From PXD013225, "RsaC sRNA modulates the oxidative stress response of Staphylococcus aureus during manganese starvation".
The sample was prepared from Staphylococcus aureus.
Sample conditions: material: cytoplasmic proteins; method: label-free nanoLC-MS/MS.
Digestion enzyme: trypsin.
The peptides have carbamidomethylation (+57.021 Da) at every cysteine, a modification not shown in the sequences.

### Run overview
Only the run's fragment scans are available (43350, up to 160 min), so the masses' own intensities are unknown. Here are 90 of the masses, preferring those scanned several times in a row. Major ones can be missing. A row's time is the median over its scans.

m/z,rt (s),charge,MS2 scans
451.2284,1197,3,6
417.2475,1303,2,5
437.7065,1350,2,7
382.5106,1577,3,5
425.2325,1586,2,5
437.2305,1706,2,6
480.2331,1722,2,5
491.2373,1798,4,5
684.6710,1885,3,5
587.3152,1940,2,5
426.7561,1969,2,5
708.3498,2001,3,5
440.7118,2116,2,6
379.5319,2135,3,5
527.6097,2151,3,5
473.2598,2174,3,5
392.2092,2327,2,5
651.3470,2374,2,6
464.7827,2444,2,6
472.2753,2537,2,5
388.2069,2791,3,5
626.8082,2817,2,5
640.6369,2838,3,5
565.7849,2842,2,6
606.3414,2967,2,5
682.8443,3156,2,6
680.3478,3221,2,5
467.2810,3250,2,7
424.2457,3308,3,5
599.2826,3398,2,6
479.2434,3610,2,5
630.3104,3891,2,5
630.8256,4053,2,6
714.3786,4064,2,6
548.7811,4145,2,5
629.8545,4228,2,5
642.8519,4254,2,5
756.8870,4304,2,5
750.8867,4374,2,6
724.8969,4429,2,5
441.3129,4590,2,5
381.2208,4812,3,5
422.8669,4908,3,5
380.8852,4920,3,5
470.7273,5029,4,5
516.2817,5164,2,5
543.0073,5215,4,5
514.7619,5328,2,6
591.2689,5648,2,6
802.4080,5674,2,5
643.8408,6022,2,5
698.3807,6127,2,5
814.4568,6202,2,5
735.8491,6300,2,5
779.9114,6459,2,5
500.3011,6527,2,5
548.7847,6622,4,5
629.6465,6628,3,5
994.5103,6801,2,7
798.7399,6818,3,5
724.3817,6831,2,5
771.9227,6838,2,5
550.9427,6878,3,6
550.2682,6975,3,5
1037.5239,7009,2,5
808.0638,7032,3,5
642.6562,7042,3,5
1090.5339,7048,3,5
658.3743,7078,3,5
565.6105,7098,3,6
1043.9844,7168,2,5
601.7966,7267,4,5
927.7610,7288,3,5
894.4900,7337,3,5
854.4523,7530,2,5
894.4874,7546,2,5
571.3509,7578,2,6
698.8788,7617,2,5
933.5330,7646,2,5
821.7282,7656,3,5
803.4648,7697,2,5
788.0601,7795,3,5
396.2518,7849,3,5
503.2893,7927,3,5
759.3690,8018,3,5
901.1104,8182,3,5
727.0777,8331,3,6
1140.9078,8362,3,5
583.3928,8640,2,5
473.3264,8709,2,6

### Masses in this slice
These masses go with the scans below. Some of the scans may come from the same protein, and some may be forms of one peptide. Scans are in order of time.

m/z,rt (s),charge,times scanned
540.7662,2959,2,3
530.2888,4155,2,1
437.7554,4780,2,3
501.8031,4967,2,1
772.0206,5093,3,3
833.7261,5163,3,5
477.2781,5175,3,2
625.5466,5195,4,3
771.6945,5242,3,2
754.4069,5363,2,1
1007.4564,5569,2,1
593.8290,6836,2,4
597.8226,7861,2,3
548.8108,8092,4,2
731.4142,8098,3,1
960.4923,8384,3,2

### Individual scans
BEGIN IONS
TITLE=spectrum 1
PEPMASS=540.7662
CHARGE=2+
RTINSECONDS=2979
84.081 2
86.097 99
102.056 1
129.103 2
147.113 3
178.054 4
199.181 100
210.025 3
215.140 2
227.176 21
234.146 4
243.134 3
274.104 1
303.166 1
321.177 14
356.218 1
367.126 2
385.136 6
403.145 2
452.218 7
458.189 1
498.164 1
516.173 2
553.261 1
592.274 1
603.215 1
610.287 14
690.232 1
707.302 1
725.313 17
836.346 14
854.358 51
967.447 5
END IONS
Fragment assignments:
imm(K-NH3) 84.08
imm(L/I) 86.10
imm(E) 102.06
y1-H2O 129.10
y1 147.11
a2 199.18
int IE-CO 215.14
b2 227.18
y2 234.15
int IE 243.13
int DGT 274.10
y3-H2O 303.17
y3 321.18
b3 356.22
int EDGT 403.15
y4 452.22
y5 553.26
y6-H2O 592.27
y6 610.29
y7-H2O 707.30
y7 725.31
y8-H2O 836.35
y8 854.36
y9 967.45
Assignment: LIEDGTMSSK (confidence 0.99)
Protein: Aspartyl/glutamyl-tRNA(Asn/Gln) amidotransferase subunit B (gatB, P64201)

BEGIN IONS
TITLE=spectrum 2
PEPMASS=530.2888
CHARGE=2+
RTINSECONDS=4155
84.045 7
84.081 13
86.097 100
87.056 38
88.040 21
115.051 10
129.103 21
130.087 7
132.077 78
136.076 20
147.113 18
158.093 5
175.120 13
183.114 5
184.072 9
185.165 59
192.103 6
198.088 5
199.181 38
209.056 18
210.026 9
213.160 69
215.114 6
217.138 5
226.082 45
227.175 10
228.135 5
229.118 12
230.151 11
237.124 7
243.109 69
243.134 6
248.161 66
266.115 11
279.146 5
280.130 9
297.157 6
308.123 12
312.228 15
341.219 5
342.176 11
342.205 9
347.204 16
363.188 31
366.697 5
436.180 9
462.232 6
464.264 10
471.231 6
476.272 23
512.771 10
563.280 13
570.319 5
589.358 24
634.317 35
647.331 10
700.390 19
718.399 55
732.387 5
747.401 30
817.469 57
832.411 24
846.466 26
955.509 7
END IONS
Fragment assignments:
imm(E-H2O) 84.05
imm(K-NH3) 84.08
imm(L/I) 86.10
a1 87.06
imm(D) 88.04
y1-H2O 129.10
y1-NH3 130.09
y1 147.11
int LL-CO 199.18
a2 215.11
b2-NH3 226.08
int LL 227.18
int QV 228.14
int VE 229.12
y2-H2O 230.15
b2 243.11
int EL 243.13
y2 248.16
b3 342.18
int VEL 342.21
y3 363.19
y8-H2O²⁺ 464.26
y4 476.27
y5 589.36
y6-H2O 700.39
y6 718.40
y7 817.47
Assignment: NQVELLDTK (confidence 0.99)
Protein: Aspartyl/glutamyl-tRNA(Asn/Gln) amidotransferase subunit B (gatB, P64201)
Likely interfering peptide: VLVIATDTAR, charge 2, m/z 529.81; its peaks: y1 175.12, b2 213.16, b3 312.23, y3 347.20, y4 462.23, y5 563.28, y6 634.32, y7 747.40, y8 846.47

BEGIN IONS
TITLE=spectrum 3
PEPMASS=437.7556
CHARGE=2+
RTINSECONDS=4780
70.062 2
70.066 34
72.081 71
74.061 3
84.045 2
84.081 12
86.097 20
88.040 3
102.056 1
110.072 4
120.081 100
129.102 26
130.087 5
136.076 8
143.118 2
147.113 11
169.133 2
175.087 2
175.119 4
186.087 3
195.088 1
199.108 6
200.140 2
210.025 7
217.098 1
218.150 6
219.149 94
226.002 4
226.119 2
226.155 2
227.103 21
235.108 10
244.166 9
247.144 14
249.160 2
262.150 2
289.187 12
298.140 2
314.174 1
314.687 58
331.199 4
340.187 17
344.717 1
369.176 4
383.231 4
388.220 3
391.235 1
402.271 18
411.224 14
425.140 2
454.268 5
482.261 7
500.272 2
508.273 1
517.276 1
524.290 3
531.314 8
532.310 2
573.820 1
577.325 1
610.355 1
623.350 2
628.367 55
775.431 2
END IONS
Fragment assignments:
imm(P) 70.07
imm(V) 72.08
imm(E-H2O) 84.05
imm(K-NH3) 84.08
imm(L/I) 86.10
imm(E) 102.06
imm(F) 120.08
y1-H2O 129.10
y1-NH3 130.09
y1 147.11
int PE-CO 199.11
y2-H2O 200.14
y2 218.15
a2 219.15
int PE 227.10
b2 247.14
y3 289.19
int ELA 314.17
y6²⁺ 314.69
int PEL 340.19
y7²⁺ 388.22
y4 402.27
int PELA 411.22
int PELAA 482.26
y5 531.31
y6-H2O 610.36
y6 628.37
y7 775.43
Assignment: VFPELAAK (confidence 0.99)
Protein: Aspartyl/glutamyl-tRNA(Asn/Gln) amidotransferase subunit B (gatB, P64201)

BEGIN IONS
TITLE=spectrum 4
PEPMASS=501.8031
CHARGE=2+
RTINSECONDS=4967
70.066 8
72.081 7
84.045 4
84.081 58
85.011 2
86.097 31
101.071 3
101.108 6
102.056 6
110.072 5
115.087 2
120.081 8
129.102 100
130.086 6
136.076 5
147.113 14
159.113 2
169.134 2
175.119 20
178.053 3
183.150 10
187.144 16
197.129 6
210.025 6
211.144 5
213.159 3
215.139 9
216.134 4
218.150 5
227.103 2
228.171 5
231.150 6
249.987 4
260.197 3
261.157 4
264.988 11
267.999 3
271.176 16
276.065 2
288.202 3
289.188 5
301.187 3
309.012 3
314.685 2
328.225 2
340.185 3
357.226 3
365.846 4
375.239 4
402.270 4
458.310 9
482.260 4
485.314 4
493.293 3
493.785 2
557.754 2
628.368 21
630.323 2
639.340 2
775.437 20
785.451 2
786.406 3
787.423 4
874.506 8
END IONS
Relative to scan 3, the neutral mass is about 128.09 Da heavier. Shared peaks include scan 3's y1, y2, y3, y4, y6, y6²⁺ and y7. Shifted by that mass: scan 3's b2 to 375.24 (b3 here).
Fragment assignments:
imm(P) 70.07
imm(V) 72.08
imm(E-H2O) 84.05
imm(K-NH3) 84.08
imm(L/I) 86.10
a1 101.11
imm(E) 102.06
imm(F) 120.08
y1-H2O 129.10
y1-NH3 130.09
y1 147.11
b2-NH3 211.14
y2 218.15
b2 228.17
y3-H2O 271.18
y3 289.19
y6²⁺ 314.69
int PEL 340.19
b3-H2O 357.23
b3 375.24
y4 402.27
int PELAA 482.26
prec-NH3²⁺ 493.29
y6 628.37
y7 775.44
b7 785.45
y8 874.51
Assignment: KVFPELAAK (confidence 0.99)
Protein: Aspartyl/glutamyl-tRNA(Asn/Gln) amidotransferase subunit B (gatB, P64201)

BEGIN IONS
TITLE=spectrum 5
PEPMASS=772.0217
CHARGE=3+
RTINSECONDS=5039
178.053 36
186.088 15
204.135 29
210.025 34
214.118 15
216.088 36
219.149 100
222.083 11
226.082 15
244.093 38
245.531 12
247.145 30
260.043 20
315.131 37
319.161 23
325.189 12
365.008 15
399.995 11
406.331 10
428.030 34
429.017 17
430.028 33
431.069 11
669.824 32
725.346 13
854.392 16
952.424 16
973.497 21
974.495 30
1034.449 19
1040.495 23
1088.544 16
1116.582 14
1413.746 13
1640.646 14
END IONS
Fragment assignments:
y2 204.14
a2 219.15
b2 247.15
int NEA 315.13
y3 319.16
y6 725.35
y7 854.39
y18²⁺ 1034.45
y9 1040.50
Assignment: FVNEALDNNEQSVEDYKN(+0.98)GK (confidence 0.90)
Protein: Aspartyl/glutamyl-tRNA(Asn/Gln) amidotransferase subunit B (gatB, P64201)

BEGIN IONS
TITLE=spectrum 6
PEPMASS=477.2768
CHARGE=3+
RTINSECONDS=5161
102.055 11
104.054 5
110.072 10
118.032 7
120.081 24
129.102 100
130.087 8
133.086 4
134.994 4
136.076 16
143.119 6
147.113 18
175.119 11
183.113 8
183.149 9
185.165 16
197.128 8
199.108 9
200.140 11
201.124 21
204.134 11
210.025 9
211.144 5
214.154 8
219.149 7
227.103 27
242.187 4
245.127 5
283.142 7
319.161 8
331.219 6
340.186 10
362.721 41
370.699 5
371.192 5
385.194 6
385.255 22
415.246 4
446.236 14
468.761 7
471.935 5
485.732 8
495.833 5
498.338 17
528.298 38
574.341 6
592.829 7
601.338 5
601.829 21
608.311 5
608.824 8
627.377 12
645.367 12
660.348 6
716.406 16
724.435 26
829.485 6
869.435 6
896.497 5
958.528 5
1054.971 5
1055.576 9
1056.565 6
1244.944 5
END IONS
Against scan 4, the neutral mass is about 427.22 Da heavier. Recurring here: scan 4's y1. Moved by the same mass, divided by the ion's charge: that scan's y2 to 645.37 (y7 here), y3 to 716.41 (y8 here), y4 to 829.49 (y9 here), y6 to 1055.58 (y11 here), y6²⁺ to 528.30 (y11²⁺ here).
Fragment assignments:
imm(E) 102.06
imm(F) 120.08
y1-H2O 129.10
y1-NH3 130.09
y1 147.11
y2-H2O 200.14
y2-NH3 201.12
b2-NH3 211.14
int PEL 340.19
y9²⁺ 415.25
y5 446.24
y11²⁺ 528.30
y6 574.34
y12-H2O²⁺ 592.83
b5 601.34
y12²⁺ 601.83
y7 645.37
y8 716.41
y9 829.49
y10 958.53
y11 1055.58
Assignment: KVFPELAAKGGNAK (confidence 0.99)
Protein: Aspartyl/glutamyl-tRNA(Asn/Gln) amidotransferase subunit B (gatB, P64201)

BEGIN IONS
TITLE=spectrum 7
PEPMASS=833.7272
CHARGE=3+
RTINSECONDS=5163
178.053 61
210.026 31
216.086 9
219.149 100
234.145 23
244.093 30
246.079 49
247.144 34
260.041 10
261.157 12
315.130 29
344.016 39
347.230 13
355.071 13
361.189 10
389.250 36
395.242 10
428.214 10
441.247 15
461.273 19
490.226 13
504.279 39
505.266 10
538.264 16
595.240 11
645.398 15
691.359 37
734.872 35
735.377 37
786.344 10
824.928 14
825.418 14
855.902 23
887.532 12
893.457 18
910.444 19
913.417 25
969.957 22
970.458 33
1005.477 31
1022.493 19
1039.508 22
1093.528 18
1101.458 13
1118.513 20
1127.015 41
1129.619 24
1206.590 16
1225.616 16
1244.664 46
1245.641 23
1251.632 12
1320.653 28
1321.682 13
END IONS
Compared with scan 5, this peptide measures about 185.12 Da heavier. Recurring here: scan 5's b2. Shifted by that mass, divided by the ion's charge: that scan's y2 to 389.25 (y4 here), y3 to 504.28 (y5 here), y7 to 1039.51 (y9 here), y9 to 1225.62 (y11 here), y18²⁺ to 1127.02 (y20²⁺ here).
Fragment assignments:
a2 219.15
b2 247.14
int NEA 315.13
b3 361.19
y4 389.25
int NEAL 428.21
b4 490.23
y5 504.28
y15²⁺ 855.90
y16²⁺ 913.42
y17²⁺ 969.96
y17²⁺+i 970.46
y18²⁺ 1005.48
y9-NH3 1022.49
y9 1039.51
y20-NH3²⁺ 1118.51
y20²⁺ 1127.02
y11 1225.62
Assignment: FVNEALDNNEQSVEDYKN(+0.98)GKGK (confidence 0.90)
Protein: Aspartyl/glutamyl-tRNA(Asn/Gln) amidotransferase subunit B (gatB, P64201)

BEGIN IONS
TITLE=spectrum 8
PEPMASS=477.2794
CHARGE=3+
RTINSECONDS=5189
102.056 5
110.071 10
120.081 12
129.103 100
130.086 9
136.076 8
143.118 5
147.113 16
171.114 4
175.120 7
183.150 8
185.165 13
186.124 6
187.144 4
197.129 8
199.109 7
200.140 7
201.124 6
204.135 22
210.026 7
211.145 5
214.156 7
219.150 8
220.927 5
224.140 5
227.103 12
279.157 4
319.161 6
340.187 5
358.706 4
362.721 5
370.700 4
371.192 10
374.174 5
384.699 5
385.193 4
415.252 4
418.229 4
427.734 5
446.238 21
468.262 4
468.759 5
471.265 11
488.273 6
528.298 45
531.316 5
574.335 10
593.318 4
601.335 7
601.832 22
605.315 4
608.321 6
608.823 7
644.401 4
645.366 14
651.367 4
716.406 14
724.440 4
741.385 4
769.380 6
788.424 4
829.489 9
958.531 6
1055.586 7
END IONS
The same precursor as scan 6 and at about the same time. The peaks in common include scan 6's y7, y8, y9, y9²⁺, y10, y11, y11²⁺ and y12²⁺.
Fragment assignments:
imm(E) 102.06
imm(F) 120.08
y1-H2O 129.10
y1-NH3 130.09
y1 147.11
y2-H2O 200.14
y2-NH3 201.12
b2-NH3 211.15
y6-NH3²⁺ 279.16
int PEL 340.19
y8²⁺ 358.71
int FPE 374.17
y9²⁺ 415.25
y5 446.24
y11²⁺ 528.30
y6 574.34
y12-NH3²⁺ 593.32
b5 601.34
y12²⁺ 601.83
y7 645.37
y13²⁺ 651.37
y8 716.41
y9 829.49
y10 958.53
y11 1055.59
Assignment: KVFPELAAKGGNAK (confidence 0.99)
Protein: Aspartyl/glutamyl-tRNA(Asn/Gln) amidotransferase subunit B (gatB, P64201)
Likely interfering peptide: QLVNHGHILVDGK, charge 3, m/z 477.27; its peaks: y2 204.14, y3 319.16, y4 418.23, y5 531.32, y6 644.40

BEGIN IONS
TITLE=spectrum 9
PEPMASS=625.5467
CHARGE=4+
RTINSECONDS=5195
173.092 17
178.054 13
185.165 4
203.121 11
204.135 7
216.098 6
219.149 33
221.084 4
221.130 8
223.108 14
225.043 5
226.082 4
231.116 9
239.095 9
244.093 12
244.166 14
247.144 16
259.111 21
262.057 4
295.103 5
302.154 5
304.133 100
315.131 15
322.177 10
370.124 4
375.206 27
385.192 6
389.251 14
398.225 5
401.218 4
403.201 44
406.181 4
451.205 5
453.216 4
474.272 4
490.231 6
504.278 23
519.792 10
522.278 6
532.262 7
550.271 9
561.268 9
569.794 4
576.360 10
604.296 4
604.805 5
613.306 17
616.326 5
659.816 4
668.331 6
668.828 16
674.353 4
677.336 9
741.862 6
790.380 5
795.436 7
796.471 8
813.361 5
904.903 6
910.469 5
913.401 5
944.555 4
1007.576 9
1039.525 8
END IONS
Same neutral mass as scan 7, in a different charge state. Shared peaks include scan 7's b2, b4, y4, y5, y9 and y16²⁺.
Fragment assignments:
y2 204.14
a2 219.15
b2 247.14
int NEA 315.13
y4 389.25
y7²⁺ 398.23
b4 490.23
y5 504.28
b5 561.27
y10²⁺ 569.79
y11-H2O²⁺ 604.30
y11-NH3²⁺ 604.81
y11²⁺ 613.31
y12-H2O²⁺ 668.33
y12-NH3²⁺ 668.83
b6 674.35
y12²⁺ 677.34
y13²⁺ 741.86
y14-NH3²⁺ 790.38
y7 795.44
y16-NH3²⁺ 904.90
y8 910.47
y16²⁺ 913.40
y9 1039.53
Assignment: FVNEALDNNEQSVEDYKN(+0.98)GKGK (confidence 0.98)
Protein: Aspartyl/glutamyl-tRNA(Asn/Gln) amidotransferase subunit B (gatB, P64201)

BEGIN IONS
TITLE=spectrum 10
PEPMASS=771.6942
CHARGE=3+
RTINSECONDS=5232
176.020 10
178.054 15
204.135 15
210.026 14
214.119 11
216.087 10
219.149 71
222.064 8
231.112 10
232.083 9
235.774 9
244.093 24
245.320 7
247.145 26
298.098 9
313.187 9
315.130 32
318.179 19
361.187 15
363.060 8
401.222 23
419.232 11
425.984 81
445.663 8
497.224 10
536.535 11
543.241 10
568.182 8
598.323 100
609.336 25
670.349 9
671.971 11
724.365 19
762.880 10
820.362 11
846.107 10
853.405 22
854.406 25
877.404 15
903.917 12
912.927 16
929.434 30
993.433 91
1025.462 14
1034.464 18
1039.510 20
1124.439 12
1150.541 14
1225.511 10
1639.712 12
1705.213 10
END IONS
Relative to scan 5, the neutral mass is about 0.98 Da lighter. Recurring here: scan 5's b2 and y2. Moved by the same mass: scan 5's y3 to 318.18, y6 to 724.37, y7 to 853.41, y9 to 1039.51.
Fragment assignments:
y2 204.14
a2 219.15
b2 247.15
int NEA 315.13
y3 318.18
b3 361.19
y5 609.34
y6 724.37
y14²⁺ 820.36
y7 853.41
y16-NH3²⁺ 903.92
y18-NH3²⁺ 1025.46
y9 1039.51
y10-NH3 1150.54
y14 1639.71
Assignment: FVNEALDNNEQSVEDYKNGK (confidence 0.90)
Protein: Aspartyl/glutamyl-tRNA(Asn/Gln) amidotransferase subunit B (gatB, P64201)

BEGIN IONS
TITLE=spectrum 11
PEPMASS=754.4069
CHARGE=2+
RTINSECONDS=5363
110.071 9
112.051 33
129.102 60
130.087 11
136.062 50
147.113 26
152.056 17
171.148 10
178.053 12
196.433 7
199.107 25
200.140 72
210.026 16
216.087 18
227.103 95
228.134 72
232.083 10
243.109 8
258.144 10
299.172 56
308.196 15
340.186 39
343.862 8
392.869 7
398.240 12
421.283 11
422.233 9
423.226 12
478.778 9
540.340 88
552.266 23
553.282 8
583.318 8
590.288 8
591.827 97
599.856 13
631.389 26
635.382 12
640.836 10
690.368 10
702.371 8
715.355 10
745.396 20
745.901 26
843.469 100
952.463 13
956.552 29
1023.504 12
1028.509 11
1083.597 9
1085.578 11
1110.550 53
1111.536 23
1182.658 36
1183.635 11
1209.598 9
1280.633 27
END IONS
Fragment assignments:
y1-H2O 129.10
y1-NH3 130.09
y1 147.11
y2-H2O 200.14
int IPE 340.19
b4 423.23
y8²⁺ 478.78
b5 552.27
y10-NH3²⁺ 583.32
y10²⁺ 591.83
y5 631.39
prec-H2O²⁺ 745.40
prec-NH3²⁺ 745.90
y7 843.47
y8 956.55
y10 1182.66
Assignment: (-17.03)-QTIPELPDERKAK (confidence 0.99)
Protein: Aspartyl/glutamyl-tRNA(Asn/Gln) amidotransferase subunit B (gatB, P64201)

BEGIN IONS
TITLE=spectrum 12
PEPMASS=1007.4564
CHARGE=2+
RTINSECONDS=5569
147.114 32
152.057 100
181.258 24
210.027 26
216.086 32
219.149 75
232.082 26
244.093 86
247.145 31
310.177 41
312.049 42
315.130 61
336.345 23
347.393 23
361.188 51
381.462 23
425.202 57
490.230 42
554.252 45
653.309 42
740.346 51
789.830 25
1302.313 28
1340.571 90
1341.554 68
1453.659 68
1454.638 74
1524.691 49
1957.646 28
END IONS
Relative to scan 10, this peptide measures about 299.16 Da lighter. Recurring here: scan 10's b2 and b3. Moved by the same mass: that scan's y5 to 310.18 (y2 here), y6 to 425.20 (y3 here), y7 to 554.25 (y4 here), y9 to 740.35 (y6 here), y14 to 1340.57 (y11 here).
Fragment assignments:
y1 147.11
a2 219.15
int NE 244.09
b2 247.15
y2 310.18
int NEA 315.13
b3 361.19
y3 425.20
b4 490.23
y4 554.25
y5 653.31
y6 740.35
y11 1340.57
y12 1453.66
y13 1524.69
Assignment: FVNEALDNNEQSVEDYK (confidence 0.99)
Protein: Aspartyl/glutamyl-tRNA(Asn/Gln) amidotransferase subunit B (gatB, P64201)

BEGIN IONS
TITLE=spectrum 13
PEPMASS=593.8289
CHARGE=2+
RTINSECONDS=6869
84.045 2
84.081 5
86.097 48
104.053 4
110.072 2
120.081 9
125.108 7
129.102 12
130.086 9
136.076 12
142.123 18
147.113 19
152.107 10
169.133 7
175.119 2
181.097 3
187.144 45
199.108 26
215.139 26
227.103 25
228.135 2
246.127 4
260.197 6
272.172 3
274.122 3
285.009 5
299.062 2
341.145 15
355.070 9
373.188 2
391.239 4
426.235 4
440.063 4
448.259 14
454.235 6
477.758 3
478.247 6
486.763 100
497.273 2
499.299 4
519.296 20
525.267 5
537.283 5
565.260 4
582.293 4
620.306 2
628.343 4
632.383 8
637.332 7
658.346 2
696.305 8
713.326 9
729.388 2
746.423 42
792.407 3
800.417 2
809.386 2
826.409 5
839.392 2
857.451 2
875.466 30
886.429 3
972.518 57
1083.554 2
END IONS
Fragment assignments:
imm(E-H2O) 84.05
imm(K-NH3) 84.08
imm(L/I) 86.10
imm(M) 104.05
y1-H2O 129.10
y1-NH3 130.09
y1 147.11
int TP-H2O 181.10
a2 187.14
int TP 199.11
b2 215.14
int PE 227.10
int NL 228.14
y2 260.20
int PEN 341.15
int LAGM 373.19
y3 391.24
y4 448.26
y9-H2O²⁺ 477.76
y9-NH3²⁺ 478.25
y9²⁺ 486.76
y5 519.30
int PENLA 525.27
y10²⁺ 537.28
y6 632.38
y7 746.42
y8-H2O 857.45
y8 875.47
y9 972.52
Assignment: LTPENLAGMIK (confidence 0.99)
Protein: Aspartyl/glutamyl-tRNA(Asn/Gln) amidotransferase subunit B (gatB, P64201)

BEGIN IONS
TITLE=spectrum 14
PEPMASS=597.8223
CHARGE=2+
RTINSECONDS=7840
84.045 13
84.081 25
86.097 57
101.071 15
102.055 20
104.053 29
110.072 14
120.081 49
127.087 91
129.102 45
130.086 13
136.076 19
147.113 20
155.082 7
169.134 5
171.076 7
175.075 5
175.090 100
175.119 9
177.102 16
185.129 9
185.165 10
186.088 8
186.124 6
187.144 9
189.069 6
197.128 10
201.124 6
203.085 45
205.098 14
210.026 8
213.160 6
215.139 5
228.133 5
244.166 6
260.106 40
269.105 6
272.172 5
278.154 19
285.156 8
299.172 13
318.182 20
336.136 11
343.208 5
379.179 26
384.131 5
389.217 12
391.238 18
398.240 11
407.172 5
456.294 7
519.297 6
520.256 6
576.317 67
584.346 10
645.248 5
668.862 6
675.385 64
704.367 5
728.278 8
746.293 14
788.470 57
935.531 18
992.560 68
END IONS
Fragment assignments:
imm(Q-NH3) 84.05
imm(K-NH3) 84.08
imm(L/I) 86.10
imm(Q) 101.07
imm(M) 104.05
imm(F) 120.08
y1-H2O 129.10
y1-NH3 130.09
y1 147.11
a2 175.09
int GF-CO 177.10
int LV-CO 185.17
int GQ 186.09
int MG 189.07
b2 203.09
int GF 205.10
int LV 213.16
b3 260.11
y2 278.15
int VGQ 285.16
int GQI 299.17
int GFL 318.18
int MGF 336.14
a4 379.18
y3 391.24
int LVGQ 398.24
b4 407.17
y4 519.30
b5 520.26
y5 576.32
y6 675.39
y7 788.47
y8 935.53
y9 992.56
Assignment: AMGFLVGQIMK (confidence 0.99)
Protein: Aspartyl/glutamyl-tRNA(Asn/Gln) amidotransferase subunit B (gatB, P64201)

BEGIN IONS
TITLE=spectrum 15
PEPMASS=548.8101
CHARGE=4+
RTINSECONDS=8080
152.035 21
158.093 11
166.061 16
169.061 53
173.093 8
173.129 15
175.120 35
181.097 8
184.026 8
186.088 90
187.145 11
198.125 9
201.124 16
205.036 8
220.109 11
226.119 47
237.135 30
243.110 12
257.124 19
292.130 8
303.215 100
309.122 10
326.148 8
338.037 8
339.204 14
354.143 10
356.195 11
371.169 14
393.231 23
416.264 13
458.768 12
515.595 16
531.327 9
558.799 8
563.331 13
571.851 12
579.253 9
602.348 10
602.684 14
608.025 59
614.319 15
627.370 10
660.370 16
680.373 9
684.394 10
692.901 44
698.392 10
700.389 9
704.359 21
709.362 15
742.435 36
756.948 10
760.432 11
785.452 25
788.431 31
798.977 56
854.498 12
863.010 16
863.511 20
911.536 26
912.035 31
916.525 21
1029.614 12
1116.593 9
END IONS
Fragment assignments:
a2 158.09
b2-NH3 169.06
y1 175.12
b2 186.09
int PQ-CO 198.13
int PQ 226.12
int NQ 243.11
b3 257.12
y2 303.22
int PQL 339.20
b4-NH3 354.14
int NQL 356.20
b4 371.17
y7²⁺ 458.77
y4 531.33
y9²⁺ 571.85
b6-NH3 579.25
y15³⁺ 608.03
y10-NH3²⁺ 627.37
y5 660.37
int PQLVNQ 680.37
y11-NH3²⁺ 684.39
y11²⁺ 692.90
b7 709.36
y12²⁺ 742.44
y6 788.43
y13²⁺ 798.98
y14-NH3²⁺ 854.50
y14²⁺ 863.01
y14²⁺+i 863.51
y15²⁺ 911.54
y15²⁺+i 912.04
y7 916.53
y8 1029.61
Assignment: GQANPQLVNQLLKQELDKR (confidence 0.99)
Protein: Aspartyl/glutamyl-tRNA(Asn/Gln) amidotransferase subunit B (gatB, P64201)

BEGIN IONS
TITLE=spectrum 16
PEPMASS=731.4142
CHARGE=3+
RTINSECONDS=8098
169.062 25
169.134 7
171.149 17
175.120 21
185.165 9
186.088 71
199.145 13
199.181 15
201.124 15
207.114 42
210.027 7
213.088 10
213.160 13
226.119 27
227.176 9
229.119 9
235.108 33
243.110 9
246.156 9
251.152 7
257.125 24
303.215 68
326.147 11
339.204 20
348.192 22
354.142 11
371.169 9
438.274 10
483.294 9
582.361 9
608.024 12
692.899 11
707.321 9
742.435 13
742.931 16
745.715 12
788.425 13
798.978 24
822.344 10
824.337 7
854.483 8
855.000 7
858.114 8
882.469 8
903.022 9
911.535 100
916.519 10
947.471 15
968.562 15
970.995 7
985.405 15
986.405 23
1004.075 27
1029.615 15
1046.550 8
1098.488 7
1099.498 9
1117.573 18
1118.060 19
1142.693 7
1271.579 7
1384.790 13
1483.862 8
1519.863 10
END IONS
Same neutral mass as scan 15, at another charge and at about the same time. Recurring here: that scan's y2, y6, y7, y8, y11²⁺, y12²⁺, y13²⁺ and y15²⁺.
Fragment assignments:
b2-NH3 169.06
y1 175.12
int LV-CO 185.17
b2 186.09
int LL-CO 199.18
int LD-CO 201.12
int LV 213.16
int PQ 226.12
int LL 227.18
int LD 229.12
int NQ 243.11
b3 257.13
y2 303.22
int PQL 339.20
b4-NH3 354.14
b4 371.17
int PQLV 438.27
y11²⁺ 692.90
y12²⁺ 742.44
y12²⁺+i 742.93
y6 788.43
y13²⁺ 798.98
y15-NH3²⁺ 903.02
y15²⁺ 911.54
y7 916.52
y16²⁺ 968.56
y17²⁺ 1004.08
y8 1029.62
y9 1142.69
y11 1384.79
y12 1483.86
Assignment: GQANPQLVNQLLKQELDKR (confidence 0.90)
Protein: Aspartyl/glutamyl-tRNA(Asn/Gln) amidotransferase subunit B (gatB, P64201)
Likely interfering peptide: VVAGVGVPQITAIYDCATEAR, charge 3, m/z 730.71; its peaks: b2 199.15, y2 246.16, b6 483.29, b7 582.36, y6 707.32, y7 822.34, y8 985.41, y9 1098.49

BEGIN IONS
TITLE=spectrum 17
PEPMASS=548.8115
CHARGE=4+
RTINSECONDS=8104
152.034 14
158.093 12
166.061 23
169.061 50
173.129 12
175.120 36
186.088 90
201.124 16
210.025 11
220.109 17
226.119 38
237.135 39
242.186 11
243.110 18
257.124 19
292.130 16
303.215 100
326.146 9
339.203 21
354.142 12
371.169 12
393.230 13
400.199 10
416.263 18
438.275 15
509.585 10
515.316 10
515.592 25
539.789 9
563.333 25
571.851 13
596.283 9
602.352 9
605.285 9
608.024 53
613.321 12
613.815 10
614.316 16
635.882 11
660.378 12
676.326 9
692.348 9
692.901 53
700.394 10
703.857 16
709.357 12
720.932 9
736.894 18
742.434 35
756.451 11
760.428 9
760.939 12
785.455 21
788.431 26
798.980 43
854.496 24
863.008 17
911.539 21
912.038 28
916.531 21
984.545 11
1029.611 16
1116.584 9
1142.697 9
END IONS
The same neutral mass as scan 16, at another charge and at about the same time. The peaks in common include scan 16's y6, y7, y8, y9, y11²⁺, y12²⁺, y13²⁺ and y15²⁺.
Fragment assignments:
a2 158.09
b2-NH3 169.06
y1 175.12
b2 186.09
int PQ 226.12
int LK 242.19
int NQ 243.11
b3 257.12
y2 303.22
int PQL 339.20
b4-NH3 354.14
b4 371.17
int PQLV 438.28
y8²⁺ 515.32
y9-NH3²⁺ 563.33
y9²⁺ 571.85
b6 596.28
y15³⁺ 608.02
y10²⁺ 635.88
y5 660.38
b7-NH3 692.35
y11²⁺ 692.90
y12²⁺ 742.43
y6 788.43
y13²⁺ 798.98
y14-NH3²⁺ 854.50
y14²⁺ 863.01
y15²⁺ 911.54
y15²⁺+i 912.04
y7 916.53
y8 1029.61
y9 1142.70
Assignment: GQANPQLVNQLLKQELDKR (confidence 0.99)
Protein: Aspartyl/glutamyl-tRNA(Asn/Gln) amidotransferase subunit B (gatB, P64201)

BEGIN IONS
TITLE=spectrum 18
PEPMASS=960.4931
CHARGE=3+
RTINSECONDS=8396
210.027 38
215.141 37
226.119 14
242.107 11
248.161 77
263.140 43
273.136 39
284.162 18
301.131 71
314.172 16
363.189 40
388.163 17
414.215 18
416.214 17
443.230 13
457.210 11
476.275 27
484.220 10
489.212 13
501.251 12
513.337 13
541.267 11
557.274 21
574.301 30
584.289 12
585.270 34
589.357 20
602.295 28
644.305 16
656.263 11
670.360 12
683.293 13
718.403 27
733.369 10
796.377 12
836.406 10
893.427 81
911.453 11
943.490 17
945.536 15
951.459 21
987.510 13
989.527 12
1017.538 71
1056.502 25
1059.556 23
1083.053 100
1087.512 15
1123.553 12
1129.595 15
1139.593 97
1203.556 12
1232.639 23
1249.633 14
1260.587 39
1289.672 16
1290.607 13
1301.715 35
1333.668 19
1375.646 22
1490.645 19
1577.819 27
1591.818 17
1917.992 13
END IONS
Against scan 2, this peptide measures about 1819.89 Da heavier. The peaks in common include scan 2's y2, y3, y4, y5 and y6.
Fragment assignments:
b2 215.14
y2 248.16
int NW-CO 273.14
b3-H2O 284.16
int NW 301.13
y3 363.19
int SNW 388.16
int NWL 414.22
b4 416.21
y4 476.28
int TSNW 489.21
int SNWL 501.25
a5 574.30
b5-H2O 584.29
b5-NH3 585.27
y5 589.36
b5 602.30
y6 718.40
y8 945.54
y18²⁺ 1017.54
y9 1059.56
y19²⁺ 1083.05
y20²⁺ 1139.59
y21²⁺ 1232.64
y22²⁺ 1289.67
y11 1301.72
Assignment: LTSNWLMGGVNEYLNKNQVELLDTK (confidence 0.99)
Protein: Aspartyl/glutamyl-tRNA(Asn/Gln) amidotransferase subunit B (gatB, P64201)

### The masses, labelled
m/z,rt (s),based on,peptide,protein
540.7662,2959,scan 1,LIEDGTMSSK,gatB
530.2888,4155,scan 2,NQVELLDTK,gatB
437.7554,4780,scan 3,VFPELAAK,gatB
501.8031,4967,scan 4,KVFPELAAK,gatB
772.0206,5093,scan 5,FVNEALDNNEQSVEDYKN(+0.98)GK,gatB
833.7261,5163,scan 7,FVNEALDNNEQSVEDYKN(+0.98)GKGK,gatB
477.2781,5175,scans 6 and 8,KVFPELAAKGGNAK,gatB
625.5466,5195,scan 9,FVNEALDNNEQSVEDYKN(+0.98)GKGK,gatB
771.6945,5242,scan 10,FVNEALDNNEQSVEDYKNGK,gatB
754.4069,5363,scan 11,(-17.03)-QTIPELPDERKAK,gatB
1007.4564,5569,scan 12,FVNEALDNNEQSVEDYK,gatB
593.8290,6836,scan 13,LTPENLAGMIK,gatB
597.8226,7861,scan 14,AMGFLVGQIMK,gatB
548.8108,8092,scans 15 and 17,GQANPQLVNQLLKQELDKR,gatB
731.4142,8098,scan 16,GQANPQLVNQLLKQELDKR,gatB
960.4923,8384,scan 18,LTSNWLMGGVNEYLNKNQVELLDTK,gatB

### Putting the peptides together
- Scans 1, 2, 3, 4, 5, 6, 7, 8, 9, 10, 11, 12, 13, 14, 15, 16, 17 and 18: 13 peptides of Aspartyl/glutamyl-tRNA(Asn/Gln) amidotransferase subunit B (gatB, P64201). These scans cover residues 290-302, 339-384, 388-401, 421-453 and 457-475 of its 475 residues.